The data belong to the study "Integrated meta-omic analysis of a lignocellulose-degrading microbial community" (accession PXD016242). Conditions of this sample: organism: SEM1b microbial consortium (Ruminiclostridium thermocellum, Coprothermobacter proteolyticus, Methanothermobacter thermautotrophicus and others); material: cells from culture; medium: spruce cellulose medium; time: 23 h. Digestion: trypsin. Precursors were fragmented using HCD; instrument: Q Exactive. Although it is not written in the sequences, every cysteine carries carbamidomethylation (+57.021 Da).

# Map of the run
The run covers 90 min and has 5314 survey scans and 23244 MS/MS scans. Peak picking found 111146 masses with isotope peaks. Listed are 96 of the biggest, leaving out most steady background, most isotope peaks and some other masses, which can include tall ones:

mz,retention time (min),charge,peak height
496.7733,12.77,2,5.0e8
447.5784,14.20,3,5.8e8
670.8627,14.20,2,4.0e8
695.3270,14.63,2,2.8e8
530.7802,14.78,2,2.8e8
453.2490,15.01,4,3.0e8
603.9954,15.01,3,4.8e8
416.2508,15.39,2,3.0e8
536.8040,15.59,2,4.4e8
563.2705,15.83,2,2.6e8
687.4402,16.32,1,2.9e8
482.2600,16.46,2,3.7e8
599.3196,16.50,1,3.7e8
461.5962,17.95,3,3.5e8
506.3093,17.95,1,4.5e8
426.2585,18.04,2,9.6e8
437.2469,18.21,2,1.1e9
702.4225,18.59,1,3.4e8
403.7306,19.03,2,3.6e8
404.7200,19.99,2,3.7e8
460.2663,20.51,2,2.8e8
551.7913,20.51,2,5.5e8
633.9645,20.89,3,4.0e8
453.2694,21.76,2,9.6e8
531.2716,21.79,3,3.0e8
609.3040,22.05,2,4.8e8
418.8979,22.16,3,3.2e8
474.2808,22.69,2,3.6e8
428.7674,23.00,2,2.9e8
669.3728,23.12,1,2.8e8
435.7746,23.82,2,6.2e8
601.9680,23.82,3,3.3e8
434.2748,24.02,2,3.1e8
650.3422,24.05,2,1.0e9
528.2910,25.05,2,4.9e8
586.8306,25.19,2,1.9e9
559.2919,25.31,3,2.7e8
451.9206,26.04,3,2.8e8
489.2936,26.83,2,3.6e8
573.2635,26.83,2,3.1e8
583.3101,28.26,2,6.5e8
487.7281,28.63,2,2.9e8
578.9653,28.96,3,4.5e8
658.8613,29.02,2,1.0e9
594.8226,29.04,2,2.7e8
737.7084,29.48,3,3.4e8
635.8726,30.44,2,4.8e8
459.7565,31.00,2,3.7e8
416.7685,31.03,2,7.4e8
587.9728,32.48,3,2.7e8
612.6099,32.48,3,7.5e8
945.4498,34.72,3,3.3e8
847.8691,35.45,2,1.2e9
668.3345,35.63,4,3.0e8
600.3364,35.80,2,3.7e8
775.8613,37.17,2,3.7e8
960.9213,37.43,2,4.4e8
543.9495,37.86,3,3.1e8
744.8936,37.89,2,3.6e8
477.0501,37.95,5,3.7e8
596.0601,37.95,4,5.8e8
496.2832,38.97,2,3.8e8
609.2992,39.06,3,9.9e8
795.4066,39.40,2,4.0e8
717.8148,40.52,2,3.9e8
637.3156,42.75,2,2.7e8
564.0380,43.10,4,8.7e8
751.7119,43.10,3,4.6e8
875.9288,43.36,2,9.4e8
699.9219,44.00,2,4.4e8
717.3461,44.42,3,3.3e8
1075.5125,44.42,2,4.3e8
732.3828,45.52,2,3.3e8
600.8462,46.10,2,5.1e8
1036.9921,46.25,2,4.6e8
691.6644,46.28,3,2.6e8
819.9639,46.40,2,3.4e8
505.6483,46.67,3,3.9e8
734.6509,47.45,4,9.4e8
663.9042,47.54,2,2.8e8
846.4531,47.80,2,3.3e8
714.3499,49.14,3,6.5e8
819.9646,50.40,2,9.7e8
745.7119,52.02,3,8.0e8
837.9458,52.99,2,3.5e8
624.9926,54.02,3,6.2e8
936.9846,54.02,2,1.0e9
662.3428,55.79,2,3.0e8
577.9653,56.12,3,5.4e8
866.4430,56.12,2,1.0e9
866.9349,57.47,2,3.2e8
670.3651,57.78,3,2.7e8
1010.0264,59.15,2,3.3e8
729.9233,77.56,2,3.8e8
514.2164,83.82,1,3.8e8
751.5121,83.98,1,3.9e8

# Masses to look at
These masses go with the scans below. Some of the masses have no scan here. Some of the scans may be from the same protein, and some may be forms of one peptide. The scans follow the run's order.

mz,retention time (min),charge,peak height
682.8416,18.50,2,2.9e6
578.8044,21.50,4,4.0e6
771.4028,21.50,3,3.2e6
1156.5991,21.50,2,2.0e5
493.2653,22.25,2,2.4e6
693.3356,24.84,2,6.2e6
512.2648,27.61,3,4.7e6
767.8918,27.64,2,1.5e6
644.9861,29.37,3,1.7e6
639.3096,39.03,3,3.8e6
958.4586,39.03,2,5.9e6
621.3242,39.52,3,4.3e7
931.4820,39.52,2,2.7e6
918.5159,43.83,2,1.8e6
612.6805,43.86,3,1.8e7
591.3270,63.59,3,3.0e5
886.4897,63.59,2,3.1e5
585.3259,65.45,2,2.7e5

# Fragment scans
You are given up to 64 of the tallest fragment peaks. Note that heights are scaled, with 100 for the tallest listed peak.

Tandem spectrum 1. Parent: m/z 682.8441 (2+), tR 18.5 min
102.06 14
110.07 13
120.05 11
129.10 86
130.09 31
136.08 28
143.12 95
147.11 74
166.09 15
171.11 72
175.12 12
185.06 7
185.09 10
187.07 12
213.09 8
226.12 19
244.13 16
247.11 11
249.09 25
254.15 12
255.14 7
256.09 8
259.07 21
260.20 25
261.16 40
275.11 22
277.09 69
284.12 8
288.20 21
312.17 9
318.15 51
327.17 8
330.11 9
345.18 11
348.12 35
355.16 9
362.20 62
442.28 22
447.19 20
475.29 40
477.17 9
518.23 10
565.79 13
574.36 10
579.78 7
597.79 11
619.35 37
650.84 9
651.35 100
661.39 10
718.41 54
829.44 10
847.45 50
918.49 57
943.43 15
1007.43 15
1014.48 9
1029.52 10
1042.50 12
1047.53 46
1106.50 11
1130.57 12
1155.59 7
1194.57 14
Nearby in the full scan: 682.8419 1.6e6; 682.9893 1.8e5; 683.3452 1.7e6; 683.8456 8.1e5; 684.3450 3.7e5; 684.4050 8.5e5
What each peak is: y1 +K at 147.11, y2 +N at 261.16, y3 +T at 362.20, y4 +L at 475.29, y5 +V at 574.36, y6 +S at 661.39, y7 +G at 718.41, y8 +Q[+0.9840] at 847.45, y9 +A at 918.49, y10 +E at 1047.53, y11 +M[+15.9949] at 1194.57, y11²⁺ at 597.79, b2 +AV at 171.11, b3 +M[+15.9949] at 318.15, b4 +E at 447.19, b5 +A at 518.23, y1-H2O at 129.10, y1-NH3 at 130.09, y2-NH3 at 244.13, y3-NH3 at 345.18, y8-H2O at 829.44, y10-H2O at 1029.52, y11-CH4SO at 1130.57, y11-CH4SO²⁺ at 565.79, b3-CH4SO at 254.15, a2 at 143.12, p-CH4SO²⁺ at 650.84, internal-Q[+0.9840]G at 187.07, internal-VM[+15.9949] at 247.11, internal-M[+15.9949]E-CO at 249.09, internal-M[+15.9949]E-H2O at 259.07, internal-M[+15.9949]E at 277.09, internal-M[+15.9949]EA-H2O at 330.11, internal-M[+15.9949]EA at 348.12, internal-M[+15.9949]EAQ[+0.9840] at 477.17, imm E at 102.06
Call: AVM[+15.9949]EAQ[+0.9840]GSVLTNK, probability 99%
Source protein: Serine hydroxymethyltransferase (glyA, F4LR98, Tepidanaerobacter acetatoxydans)

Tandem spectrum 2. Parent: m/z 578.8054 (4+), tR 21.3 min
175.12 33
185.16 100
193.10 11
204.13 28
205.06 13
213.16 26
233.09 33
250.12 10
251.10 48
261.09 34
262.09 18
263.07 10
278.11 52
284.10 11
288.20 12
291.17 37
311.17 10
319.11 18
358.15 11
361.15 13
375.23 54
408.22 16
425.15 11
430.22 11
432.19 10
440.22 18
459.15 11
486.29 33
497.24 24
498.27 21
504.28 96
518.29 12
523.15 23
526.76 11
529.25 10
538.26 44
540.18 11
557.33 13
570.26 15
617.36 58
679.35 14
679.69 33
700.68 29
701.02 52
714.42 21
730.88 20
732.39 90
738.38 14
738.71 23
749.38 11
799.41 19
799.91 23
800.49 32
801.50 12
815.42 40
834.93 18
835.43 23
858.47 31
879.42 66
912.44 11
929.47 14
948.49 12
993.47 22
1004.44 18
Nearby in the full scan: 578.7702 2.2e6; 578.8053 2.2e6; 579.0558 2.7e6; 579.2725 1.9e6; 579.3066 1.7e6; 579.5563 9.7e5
What each peak is: y2 +GK at 204.13, y3 +S at 291.17, y5 +NI at 518.29, y6 +V at 617.36, y7 +P at 714.42, y9 +GS at 858.47, y10²⁺ +H at 498.27, y15²⁺ at 730.88, y16²⁺ +H at 799.41, y17²⁺ +A at 834.93, y19²⁺ +NL at 948.49, y21³⁺ +GM[+15.9949] at 700.68, y22³⁺ +L at 738.38, b2 +VL at 213.16, a2 at 185.16, internal-PVN at 311.17, internal-GM[+15.9949]N at 319.11, internal-LGM[+15.9949]N at 432.19, y21³⁺ 13C at 701.02, y22³⁺ 13C at 738.71, y16²⁺ 13C at 799.91, y17²⁺ 13C at 835.43
Call: VLGM[+15.9949]NLAHGGHLTHGSPVNISGK, probability 99%
Source protein: Serine hydroxymethyltransferase (glyA, F4LR98, Tepidanaerobacter acetatoxydans)

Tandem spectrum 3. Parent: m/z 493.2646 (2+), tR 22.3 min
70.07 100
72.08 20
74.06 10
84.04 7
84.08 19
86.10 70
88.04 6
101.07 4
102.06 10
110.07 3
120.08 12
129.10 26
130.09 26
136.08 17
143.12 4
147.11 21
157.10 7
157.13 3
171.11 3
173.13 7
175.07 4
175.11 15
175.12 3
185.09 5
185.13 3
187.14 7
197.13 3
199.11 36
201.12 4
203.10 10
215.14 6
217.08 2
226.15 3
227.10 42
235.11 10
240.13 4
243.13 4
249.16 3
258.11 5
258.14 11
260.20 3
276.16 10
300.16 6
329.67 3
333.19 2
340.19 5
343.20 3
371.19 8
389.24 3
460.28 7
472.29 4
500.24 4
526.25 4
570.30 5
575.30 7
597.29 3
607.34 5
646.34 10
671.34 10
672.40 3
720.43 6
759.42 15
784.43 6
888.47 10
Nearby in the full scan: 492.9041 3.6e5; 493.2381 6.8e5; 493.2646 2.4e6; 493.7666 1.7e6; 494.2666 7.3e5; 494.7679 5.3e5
What each peak is: y1 +K at 147.11, y2 +E at 276.16, y3 +I at 389.24, y4 +A at 460.28, y5 +D at 575.30, y6 +A at 646.34, y7 +I at 759.42, y8 +E at 888.47, b2 +PE at 227.10, b3 +I at 340.19, b5 +AD at 526.25, b6 +A at 597.29, y1-H2O at 129.10, y1-NH3 at 130.09, y2-H2O at 258.14, a2 at 199.11, internal-IA-CO at 157.13, internal-IA at 185.13, internal-EI-CO at 215.14, internal-EI at 243.13, internal-ADA at 258.11, internal-IAD at 300.16, internal-IADA at 371.19, imm P at 70.07, imm E-H2O at 84.04, imm K-NH3 at 84.08, imm L/I at 86.10, imm D at 88.04, imm E at 102.06
Call: PEIADAIEK, probability 99%
Source protein: Serine hydroxymethyltransferase (glyA, F4LR98, Tepidanaerobacter acetatoxydans)

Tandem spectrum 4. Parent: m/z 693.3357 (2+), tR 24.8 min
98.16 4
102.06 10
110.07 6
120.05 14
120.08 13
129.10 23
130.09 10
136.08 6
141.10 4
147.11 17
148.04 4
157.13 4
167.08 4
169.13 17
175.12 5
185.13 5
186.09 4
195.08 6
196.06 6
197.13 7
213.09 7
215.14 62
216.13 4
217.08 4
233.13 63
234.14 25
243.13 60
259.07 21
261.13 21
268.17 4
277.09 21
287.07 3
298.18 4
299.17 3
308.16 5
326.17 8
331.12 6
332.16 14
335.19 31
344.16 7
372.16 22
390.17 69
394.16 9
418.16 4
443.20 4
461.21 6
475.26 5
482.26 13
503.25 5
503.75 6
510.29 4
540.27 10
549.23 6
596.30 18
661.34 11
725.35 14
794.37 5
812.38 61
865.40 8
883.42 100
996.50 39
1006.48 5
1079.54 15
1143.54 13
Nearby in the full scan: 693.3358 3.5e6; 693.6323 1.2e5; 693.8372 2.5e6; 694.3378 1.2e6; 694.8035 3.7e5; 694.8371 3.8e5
What each peak is: y1 +K at 147.11, y2 +S at 234.14, y3 +T at 335.19, y4 +F at 482.26, y5 +N at 596.30, y6 +E at 725.35, y7 +S at 812.38, y8 +A at 883.42, y9 +I at 996.50, y10 +M[+15.9949] at 1143.54, b2 +LE at 243.13, b3 +M[+15.9949] at 390.17, b4 +I at 503.25, y1-H2O at 129.10, y1-NH3 at 130.09, y2-H2O at 216.13, y7-H2O at 794.37, y8-H2O at 865.40, y10-CH4SO at 1079.54, b3-CH4SO at 326.17, b3-H2O at 372.16, b5-CH4SO at 510.29, a2 at 215.14, a4 at 475.26, p-CH4SO²⁺ at 661.34, internal-IA-CO at 157.13, internal-IA at 185.13, internal-SE at 217.08, internal-M[+15.9949]I-CO at 233.13, internal-EM[+15.9949]-H2O at 259.07, internal-M[+15.9949]I at 261.13, internal-EM[+15.9949] at 277.09, internal-SEN at 331.12, internal-M[+15.9949]IA at 332.16, internal-EM[+15.9949]IA at 461.21, imm E at 102.06, imm F at 120.08
Call: LEM[+15.9949]IASENFTSK, probability 99%
Source protein: Serine hydroxymethyltransferase (glyA, F4LR98, Tepidanaerobacter acetatoxydans)

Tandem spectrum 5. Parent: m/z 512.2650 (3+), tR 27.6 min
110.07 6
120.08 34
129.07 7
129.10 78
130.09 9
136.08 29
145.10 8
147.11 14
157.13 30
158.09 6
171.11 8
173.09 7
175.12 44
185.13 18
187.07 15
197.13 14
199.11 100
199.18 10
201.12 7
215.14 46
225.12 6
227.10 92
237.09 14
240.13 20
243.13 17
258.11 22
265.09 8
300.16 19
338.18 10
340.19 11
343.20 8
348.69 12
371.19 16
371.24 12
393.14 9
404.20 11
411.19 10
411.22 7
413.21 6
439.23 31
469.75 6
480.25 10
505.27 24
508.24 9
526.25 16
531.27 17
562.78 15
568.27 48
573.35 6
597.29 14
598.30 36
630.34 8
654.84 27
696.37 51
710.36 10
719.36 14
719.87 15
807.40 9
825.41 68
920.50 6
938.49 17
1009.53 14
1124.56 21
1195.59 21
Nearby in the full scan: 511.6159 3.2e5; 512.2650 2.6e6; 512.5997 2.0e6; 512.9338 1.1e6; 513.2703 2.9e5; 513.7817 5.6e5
Relative to scan 3, the neutral mass is about 549.26 Da heavier. The peaks in common include that scan's b2, b3, b5 and b6. Moved by the same mass: scan 3's y1 to 696.37 (y5 here), y2 to 825.41 (y6 here), y3 to 938.49 (y7 here), y4 to 1009.53 (y8 here), y5 to 1124.56 (y9 here).
What each peak is: y1 +R at 175.12, y2 +Y at 338.18, y3 +T at 439.23, y4 +E at 568.27, y5 +K at 696.37, y5²⁺ at 348.69, y6 +E at 825.41, y6²⁺ at 413.21, y7 +I at 938.49, y7²⁺ at 469.75, y8 +A at 1009.53, y8²⁺ at 505.27, y9 +D at 1124.56, y9²⁺ at 562.78, y10 +A at 1195.59, y10²⁺ at 598.30, y11²⁺ +I at 654.84, y12²⁺ +E at 719.36, b2 +PE at 227.10, b3 +I at 340.19, b4 +A at 411.22, b5 +D at 526.25, b6 +A at 597.29, y1-NH3 at 158.09, y6-H2O at 807.40, y6-H2O²⁺ at 404.20, b5-H2O at 508.24, a2 at 199.11, internal-IA-CO at 157.13, internal-IA at 185.13, internal-AD at 187.07, internal-EI-CO at 215.14, internal-EI-H2O at 225.12, internal-EI at 243.13, internal-ADA at 258.11, internal-IAD at 300.16, internal-IADA at 371.19, imm Y at 136.08, y12²⁺ 13C at 719.87
Call: PEIADAIEKETYR, probability 99%
Source protein: Serine hydroxymethyltransferase (glyA, F4LR98, Tepidanaerobacter acetatoxydans)

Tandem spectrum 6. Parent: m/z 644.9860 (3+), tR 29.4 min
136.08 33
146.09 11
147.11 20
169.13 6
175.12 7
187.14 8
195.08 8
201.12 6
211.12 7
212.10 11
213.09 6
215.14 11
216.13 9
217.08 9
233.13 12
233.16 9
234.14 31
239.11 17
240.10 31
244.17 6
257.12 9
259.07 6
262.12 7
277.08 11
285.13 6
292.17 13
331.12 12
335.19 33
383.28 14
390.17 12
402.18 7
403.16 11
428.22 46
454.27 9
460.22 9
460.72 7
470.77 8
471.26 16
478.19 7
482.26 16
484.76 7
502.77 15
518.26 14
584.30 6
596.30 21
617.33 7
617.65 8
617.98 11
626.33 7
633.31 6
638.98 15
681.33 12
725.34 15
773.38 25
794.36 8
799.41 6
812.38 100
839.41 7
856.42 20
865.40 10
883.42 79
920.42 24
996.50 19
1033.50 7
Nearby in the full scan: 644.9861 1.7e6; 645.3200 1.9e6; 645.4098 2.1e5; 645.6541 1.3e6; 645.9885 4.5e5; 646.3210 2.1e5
Against scan 4, this peptide measures about 547.28 Da heavier. Recurring here: that scan's y2, y3, y4, y5, y6, y7, y8 and y9.
What each peak is: y1 +K at 147.11, y2 +S at 234.14, y3 +T at 335.19, y4 +F at 482.26, y5 +N at 596.30, y6 +E at 725.34, y7 +S at 812.38, y8 +A at 883.42, y9 +I at 996.50, b2 +QQ at 257.12, y2-H2O at 216.13, y7-H2O at 794.36, y8-H2O at 865.40, b2-H2O at 239.11, b2-NH3 at 240.10, b3-H2O at 402.18, b3-NH3 at 403.16, b6-NH3 at 773.38, b7-NH3 at 920.42, b7-H2O²⁺ at 460.22, b7-NH3²⁺ at 460.72, b8-NH3 at 1033.50, p-H2O³⁺ at 638.98, internal-SE at 217.08, internal-EM[+15.9949]-H2O at 259.07, internal-NF at 262.12, internal-EM[+15.9949] at 277.08, internal-YK at 292.17, internal-SEN at 331.12, internal-LEM[+15.9949] at 390.17, internal-SENF at 478.19, internal-KLEM[+15.9949] at 518.26, imm Y at 136.08
Call: QQYKLEM[+15.9949]IASENFTSK, probability 99%
Source protein: Serine hydroxymethyltransferase (glyA, F4LR98, Tepidanaerobacter acetatoxydans)

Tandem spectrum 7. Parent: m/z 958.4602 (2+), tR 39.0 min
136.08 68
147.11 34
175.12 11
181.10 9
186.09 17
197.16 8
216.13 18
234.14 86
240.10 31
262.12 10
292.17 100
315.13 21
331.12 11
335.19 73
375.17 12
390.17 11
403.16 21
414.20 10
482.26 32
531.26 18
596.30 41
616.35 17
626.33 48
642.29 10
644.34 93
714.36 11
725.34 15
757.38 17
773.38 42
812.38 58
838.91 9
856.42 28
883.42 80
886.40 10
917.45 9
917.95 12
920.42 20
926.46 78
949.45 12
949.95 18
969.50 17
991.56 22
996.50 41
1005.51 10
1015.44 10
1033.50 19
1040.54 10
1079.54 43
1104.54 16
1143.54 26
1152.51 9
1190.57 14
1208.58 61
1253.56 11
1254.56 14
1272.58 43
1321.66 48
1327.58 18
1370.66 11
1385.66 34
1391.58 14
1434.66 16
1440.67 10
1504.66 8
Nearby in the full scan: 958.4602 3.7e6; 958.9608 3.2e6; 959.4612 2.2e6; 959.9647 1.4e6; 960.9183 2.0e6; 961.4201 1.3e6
Against scan 6, this peptide measures about 17.03 Da lighter. Shared peaks include that scan's y1, y2, y3, y4, y5, y7, y8 and y9. Moved by the same mass: scan 6's b2 to 240.10.
What each peak is: y1 +K at 147.11, y2 +S at 234.14, y3 +T at 335.19, y4 +F at 482.26, y5 +N at 596.30, y7 +SE at 812.38, y8 +A at 883.42, y9 +I at 996.50, y10 +M[+15.9949] at 1143.54, y11 +E at 1272.58, y12 +L at 1385.66, y13²⁺ +K at 757.38, y14²⁺ +Y at 838.91, b2 +[-17.0265]-QQ at 240.10, b3 +Y at 403.16, b4 +K at 531.26, b5 +L at 644.34, b6 +E at 773.38, b7 +M[+15.9949] at 920.42, b8 +I at 1033.50, b9 +A at 1104.54, b12 +SEN at 1434.66, y2-H2O at 216.13, y10-CH4SO at 1079.54, y11-CH4SO at 1208.58, y11-H2O at 1254.56, y12-CH4SO at 1321.66, b5-H2O at 626.33, b7-CH4SO at 856.42, b8-CH4SO at 969.50, b9-CH4SO at 1040.54, b12-CH4SO at 1370.66, a3 at 375.17, a5 at 616.35, a8 at 1005.51, p-CH4SO²⁺ at 926.46, p-H2O²⁺ at 949.45, p-NH3²⁺ at 949.95, internal-NF at 262.12, internal-YK at 292.17, internal-SEN at 331.12, internal-LEM[+15.9949] at 390.17, imm Y at 136.08
Call: [-17.0265]-QQYKLEM[+15.9949]IASENFTSK, probability 99%
Source protein: Serine hydroxymethyltransferase (glyA, F4LR98, Tepidanaerobacter acetatoxydans)

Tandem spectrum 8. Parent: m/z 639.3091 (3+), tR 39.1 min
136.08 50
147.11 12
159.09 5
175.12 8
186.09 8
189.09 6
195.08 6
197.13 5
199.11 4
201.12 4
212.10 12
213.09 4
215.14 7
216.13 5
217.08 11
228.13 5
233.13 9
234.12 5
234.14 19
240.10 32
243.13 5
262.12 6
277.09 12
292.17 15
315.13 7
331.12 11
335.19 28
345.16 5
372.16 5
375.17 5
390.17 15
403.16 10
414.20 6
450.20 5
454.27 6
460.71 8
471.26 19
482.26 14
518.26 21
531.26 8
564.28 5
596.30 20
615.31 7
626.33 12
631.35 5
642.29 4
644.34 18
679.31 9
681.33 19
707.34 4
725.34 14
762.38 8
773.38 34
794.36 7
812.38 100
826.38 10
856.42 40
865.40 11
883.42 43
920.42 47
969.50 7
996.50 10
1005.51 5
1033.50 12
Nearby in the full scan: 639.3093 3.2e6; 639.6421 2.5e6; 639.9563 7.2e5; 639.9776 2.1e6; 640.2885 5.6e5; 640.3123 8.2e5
The same neutral mass as scan 7, at another charge and at about the same time. The peaks in common include scan 7's y1, y2, y3, y4, y5, y7, y8 and y9.
What each peak is: y1 +K at 147.11, y2 +S at 234.14, y3 +T at 335.19, y4 +F at 482.26, y5 +N at 596.30, y6 +E at 725.34, y7 +S at 812.38, y8 +A at 883.42, y9 +I at 996.50, b2 +[-17.0265]-QQ at 240.10, b3 +Y at 403.16, b4 +K at 531.26, b5 +L at 644.34, b6 +E at 773.38, b7 +M[+15.9949] at 920.42, b7²⁺ at 460.71, b8 +I at 1033.50, y2-H2O at 216.13, y6-H2O at 707.34, y7-H2O at 794.36, y8-H2O at 865.40, b5-H2O at 626.33, b7-CH4SO at 856.42, b8-CH4SO at 969.50, a2 at 212.10, a3 at 375.17, a8 at 1005.51, internal-TS at 189.09, internal-LE-CO at 215.14, internal-SE at 217.08, internal-NF-CO at 234.12, internal-LE at 243.13, internal-NF at 262.12, internal-EM[+15.9949] at 277.09, internal-YK at 292.17, internal-SEN at 331.12, internal-LEM[+15.9949]-H2O at 372.16, internal-LEM[+15.9949] at 390.17, internal-NFTS at 450.20, internal-KLEM[+15.9949] at 518.26, imm Y at 136.08
Call: [-17.0265]-QQYKLEM[+15.9949]IASENFTSK, probability 99%
Source protein: Serine hydroxymethyltransferase (glyA, F4LR98, Tepidanaerobacter acetatoxydans)

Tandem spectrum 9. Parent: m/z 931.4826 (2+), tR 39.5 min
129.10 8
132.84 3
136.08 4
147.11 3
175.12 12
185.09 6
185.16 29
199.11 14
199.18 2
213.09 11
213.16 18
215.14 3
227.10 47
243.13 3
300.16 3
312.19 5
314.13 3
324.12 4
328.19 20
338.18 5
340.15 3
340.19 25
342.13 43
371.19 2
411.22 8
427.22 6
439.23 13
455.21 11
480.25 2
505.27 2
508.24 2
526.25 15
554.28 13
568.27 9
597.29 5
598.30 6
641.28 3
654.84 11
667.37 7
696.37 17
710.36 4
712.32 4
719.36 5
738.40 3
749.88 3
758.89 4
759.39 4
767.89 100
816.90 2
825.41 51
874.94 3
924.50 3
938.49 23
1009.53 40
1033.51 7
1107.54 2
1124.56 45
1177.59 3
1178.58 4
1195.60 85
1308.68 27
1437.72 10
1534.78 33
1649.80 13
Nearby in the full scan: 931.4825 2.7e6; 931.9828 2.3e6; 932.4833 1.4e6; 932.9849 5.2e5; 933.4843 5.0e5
Relative to scan 5, this peptide measures about 327.18 Da heavier. Shared peaks include that scan's y7, y8, y8²⁺, y9, y10, y10²⁺, y11²⁺ and y12²⁺. Shifted by that mass: that scan's b2 to 554.28 (b5 here), b3 to 667.37 (b6 here), b4 to 738.40 (b7 here).
What each peak is: y1 +R at 175.12, y2 +Y at 338.18, y3 +T at 439.23, y4 +E at 568.27, y5 +K at 696.37, y6 +E at 825.41, y7 +I at 938.49, y8 +A at 1009.53, y8²⁺ at 505.27, y9 +D at 1124.56, y10 +A at 1195.60, y10²⁺ at 598.30, y11 +I at 1308.68, y11²⁺ at 654.84, y12 +E at 1437.72, y12²⁺ at 719.36, y13 +P at 1534.78, y13²⁺ at 767.89, y14 +D at 1649.80, y15²⁺ +V at 874.94, b2 +LV at 213.16, b3 +D at 328.19, b5 +PE at 554.28, b6 +I at 667.37, b7 +A at 738.40, y9-NH3 at 1107.54, y10-H2O at 1177.59, y12-H2O²⁺ at 710.36, y13-H2O²⁺ at 758.89, y14-NH3²⁺ at 816.90, a2 at 185.16, internal-DP-CO at 185.09, internal-PE-CO at 199.11, internal-DP at 213.09, internal-EI-CO at 215.14, internal-PE at 227.10, internal-EI at 243.13, internal-IAD at 300.16, internal-DPE-H2O at 324.12, internal-PEI at 340.19, internal-DPE at 342.13, internal-IADA at 371.19, internal-PEIA at 411.22, internal-DPEI at 455.21, internal-PEIAD at 526.25, internal-PEIADA at 597.29, imm Y at 136.08, y13-H2O²⁺ 13C at 759.39, y10-H2O 13C at 1178.58
Call: LVDPEIADAIEKETYR, probability 99%
Source protein: Serine hydroxymethyltransferase (glyA, F4LR98, Tepidanaerobacter acetatoxydans)

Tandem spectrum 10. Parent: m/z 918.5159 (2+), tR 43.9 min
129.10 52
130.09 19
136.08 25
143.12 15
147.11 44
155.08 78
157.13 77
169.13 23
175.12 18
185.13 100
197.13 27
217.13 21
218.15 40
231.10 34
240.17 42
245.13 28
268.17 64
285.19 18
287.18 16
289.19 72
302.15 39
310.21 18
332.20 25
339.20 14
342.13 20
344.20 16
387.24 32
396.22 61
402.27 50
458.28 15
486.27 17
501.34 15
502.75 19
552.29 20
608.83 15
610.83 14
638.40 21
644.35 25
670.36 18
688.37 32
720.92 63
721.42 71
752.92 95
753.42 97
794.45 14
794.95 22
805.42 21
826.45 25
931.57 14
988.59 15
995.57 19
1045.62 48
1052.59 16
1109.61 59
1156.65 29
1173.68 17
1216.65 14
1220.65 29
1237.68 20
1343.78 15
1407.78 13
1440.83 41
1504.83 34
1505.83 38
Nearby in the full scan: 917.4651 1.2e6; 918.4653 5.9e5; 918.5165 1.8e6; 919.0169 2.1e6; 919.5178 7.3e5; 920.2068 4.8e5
What each peak is: y1 +K at 147.11, y2 +A at 218.15, y3 +A at 289.19, y4 +I at 402.27, y5 +V at 501.34, y6 +H at 638.40, y9 +PLM[+15.9949] at 995.57, y10 +G at 1052.59, y11 +G at 1109.61, y12 +Q at 1237.68, y14 +GI at 1407.78, y15 +P at 1504.83, y15²⁺ at 752.92, y16²⁺ +F at 826.45, b2 +AI at 185.13, b3 +F at 332.20, b5 +PG at 486.27, y1-H2O at 129.10, y1-NH3 at 130.09, y9-CH4SO at 931.57, y10-CH4SO at 988.59, y11-CH4SO at 1045.62, y12-CH4SO at 1173.68, y12-NH3 at 1220.65, y12-NH3²⁺ at 610.83, y14-CH4SO at 1343.78, y15-CH4SO at 1440.83, y15-CH4SO²⁺ at 720.92, y16-CH4SO²⁺ at 794.45, a2 at 157.13, internal-PGI at 268.17, internal-FPG at 302.15, internal-PGIQ at 396.22, y15-CH4SO²⁺ 13C at 721.42, y15²⁺ 13C at 753.42, y16-CH4SO²⁺ 13C at 794.95, y15 13C at 1505.83
Call: AIFPGIQGGPLM[+15.9949]HVIAAK, probability 99%
Source protein: Serine hydroxymethyltransferase (glyA, F4LR98, Tepidanaerobacter acetatoxydans)

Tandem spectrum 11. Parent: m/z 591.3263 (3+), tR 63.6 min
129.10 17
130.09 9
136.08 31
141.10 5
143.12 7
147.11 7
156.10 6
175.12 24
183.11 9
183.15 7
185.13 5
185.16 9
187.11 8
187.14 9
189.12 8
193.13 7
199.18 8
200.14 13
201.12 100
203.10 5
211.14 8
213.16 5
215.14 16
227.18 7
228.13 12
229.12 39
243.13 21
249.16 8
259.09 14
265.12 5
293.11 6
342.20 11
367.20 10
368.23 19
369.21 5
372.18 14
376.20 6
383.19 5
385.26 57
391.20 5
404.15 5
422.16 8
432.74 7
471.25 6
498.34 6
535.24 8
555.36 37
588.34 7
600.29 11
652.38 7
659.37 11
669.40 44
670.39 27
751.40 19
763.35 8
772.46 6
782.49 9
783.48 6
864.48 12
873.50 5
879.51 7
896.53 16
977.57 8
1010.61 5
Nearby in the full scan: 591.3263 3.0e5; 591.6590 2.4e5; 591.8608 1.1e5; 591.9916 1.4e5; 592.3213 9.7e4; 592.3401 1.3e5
What each peak is: y1 +R at 175.12, y3 +PL at 385.26, y3²⁺ at 193.13, y4 +I at 498.34, y5 +G at 555.36, y6 +N at 669.40, y7 +I at 782.49, y8 +N at 896.53, b2 +DI at 229.12, b3 +I at 342.20, b4 +E at 471.25, b5 +E at 600.29, b6 +Y at 763.35, y3-NH3 at 368.23, y6-NH3 at 652.38, y8-NH3 at 879.51, a2 at 201.12, internal-IP-CO at 183.15, internal-II-CO at 199.18, internal-IN-CO at 200.14, internal-IP at 211.14, internal-IE-CO at 215.14, internal-II at 227.18, internal-IN at 228.13, internal-IE at 243.13, internal-EE at 259.09, internal-EY-CO at 265.12, internal-EY at 293.11, internal-IEE at 372.18, internal-YIN at 391.20, internal-EEY-H2O at 404.15, internal-EEY at 422.16, internal-IEEY at 535.24, imm Y at 136.08
Call: DIIEEYININGIPLR, probability 99%
Source protein: tRNA modification GTPase MnmE (mnmE, A3DHY8, Acetivibrio thermocellus)

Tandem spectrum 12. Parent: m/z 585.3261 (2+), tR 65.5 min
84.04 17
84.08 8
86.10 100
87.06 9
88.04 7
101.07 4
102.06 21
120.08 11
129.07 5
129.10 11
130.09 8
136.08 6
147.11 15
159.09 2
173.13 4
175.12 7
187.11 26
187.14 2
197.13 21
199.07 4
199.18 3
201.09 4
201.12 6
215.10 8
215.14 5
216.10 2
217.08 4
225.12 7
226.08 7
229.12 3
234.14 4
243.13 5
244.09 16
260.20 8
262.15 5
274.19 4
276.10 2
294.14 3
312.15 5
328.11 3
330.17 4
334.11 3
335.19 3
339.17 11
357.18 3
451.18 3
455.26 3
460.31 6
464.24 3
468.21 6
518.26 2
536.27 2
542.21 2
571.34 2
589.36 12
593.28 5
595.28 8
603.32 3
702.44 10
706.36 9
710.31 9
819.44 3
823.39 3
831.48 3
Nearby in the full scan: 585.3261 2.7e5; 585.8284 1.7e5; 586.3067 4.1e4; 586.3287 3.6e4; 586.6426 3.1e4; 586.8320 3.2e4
What each peak is: y1 +K at 147.11, y2 +L at 260.20, y4 +SL at 460.31, y5 +E at 589.36, y6 +I at 702.44, y7 +E at 831.48, b2 +[-17.0265]-QI at 225.12, b3 +N at 339.17, b4 +E at 468.21, y1-H2O at 129.10, y1-NH3 at 130.09, y5-H2O at 571.34, b4-NH3 at 451.18, a1 at 84.04, a2 at 197.13, internal-SL-CO at 173.13, internal-ES-H2O at 199.07, internal-SL at 201.12, internal-EI-CO at 215.14, internal-NE-CO at 216.10, internal-ES at 217.08, internal-NE-H2O at 226.08, internal-EI at 243.13, internal-NE at 244.09, internal-IES-H2O at 312.15, internal-IES at 330.17, internal-INE at 357.18, imm K-NH3 at 84.08, imm L/I at 86.10, imm N at 87.06, imm Q at 101.07, imm E at 102.06
Call: [-17.0265]-QINEIESLLK, probability 99%
Source protein: tRNA modification GTPase MnmE (mnmE, A3DHY8, Acetivibrio thermocellus)

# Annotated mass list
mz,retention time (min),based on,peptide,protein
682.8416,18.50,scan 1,AVM[+15.9949]EAQ[+0.9840]GSVLTNK,glyA
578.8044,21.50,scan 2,VLGM[+15.9949]NLAHGGHLTHGSPVNISGK,glyA
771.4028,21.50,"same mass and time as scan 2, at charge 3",VLGM[+15.9949]NLAHGGHLTHGSPVNISGK,glyA
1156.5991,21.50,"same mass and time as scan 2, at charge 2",VLGM[+15.9949]NLAHGGHLTHGSPVNISGK,glyA
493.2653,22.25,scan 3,PEIADAIEK,glyA
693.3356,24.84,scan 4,LEM[+15.9949]IASENFTSK,glyA
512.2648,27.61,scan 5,PEIADAIEKETYR,glyA
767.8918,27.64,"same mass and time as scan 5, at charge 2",PEIADAIEKETYR,glyA
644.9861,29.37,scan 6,QQYKLEM[+15.9949]IASENFTSK,glyA
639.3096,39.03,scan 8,[-17.0265]-QQYKLEM[+15.9949]IASENFTSK,glyA
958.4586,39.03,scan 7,[-17.0265]-QQYKLEM[+15.9949]IASENFTSK,glyA
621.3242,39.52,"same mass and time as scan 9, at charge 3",LVDPEIADAIEKETYR,glyA
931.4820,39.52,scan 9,LVDPEIADAIEKETYR,glyA
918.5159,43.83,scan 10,AIFPGIQGGPLM[+15.9949]HVIAAK,glyA
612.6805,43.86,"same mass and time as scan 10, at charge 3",AIFPGIQGGPLM[+15.9949]HVIAAK,glyA
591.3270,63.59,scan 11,DIIEEYININGIPLR,mnmE
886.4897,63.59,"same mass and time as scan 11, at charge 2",DIIEEYININGIPLR,mnmE
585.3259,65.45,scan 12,[-17.0265]-QINEIESLLK,mnmE

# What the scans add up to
- Scans 1, 2, 3, 4, 5, 6, 7, 8, 9 and 10: 8 peptides of Serine hydroxymethyltransferase (glyA, F4LR98, Tepidanaerobacter acetatoxydans). These scans cover residues 6-50, 112-134 and 249-266 of its 412 residues.
- Scans 11 and 12: 2 peptides of tRNA modification GTPase MnmE (mnmE, A3DHY8, Acetivibrio thermocellus). These scans cover residues 258-272 and 344-353 of its 459 residues.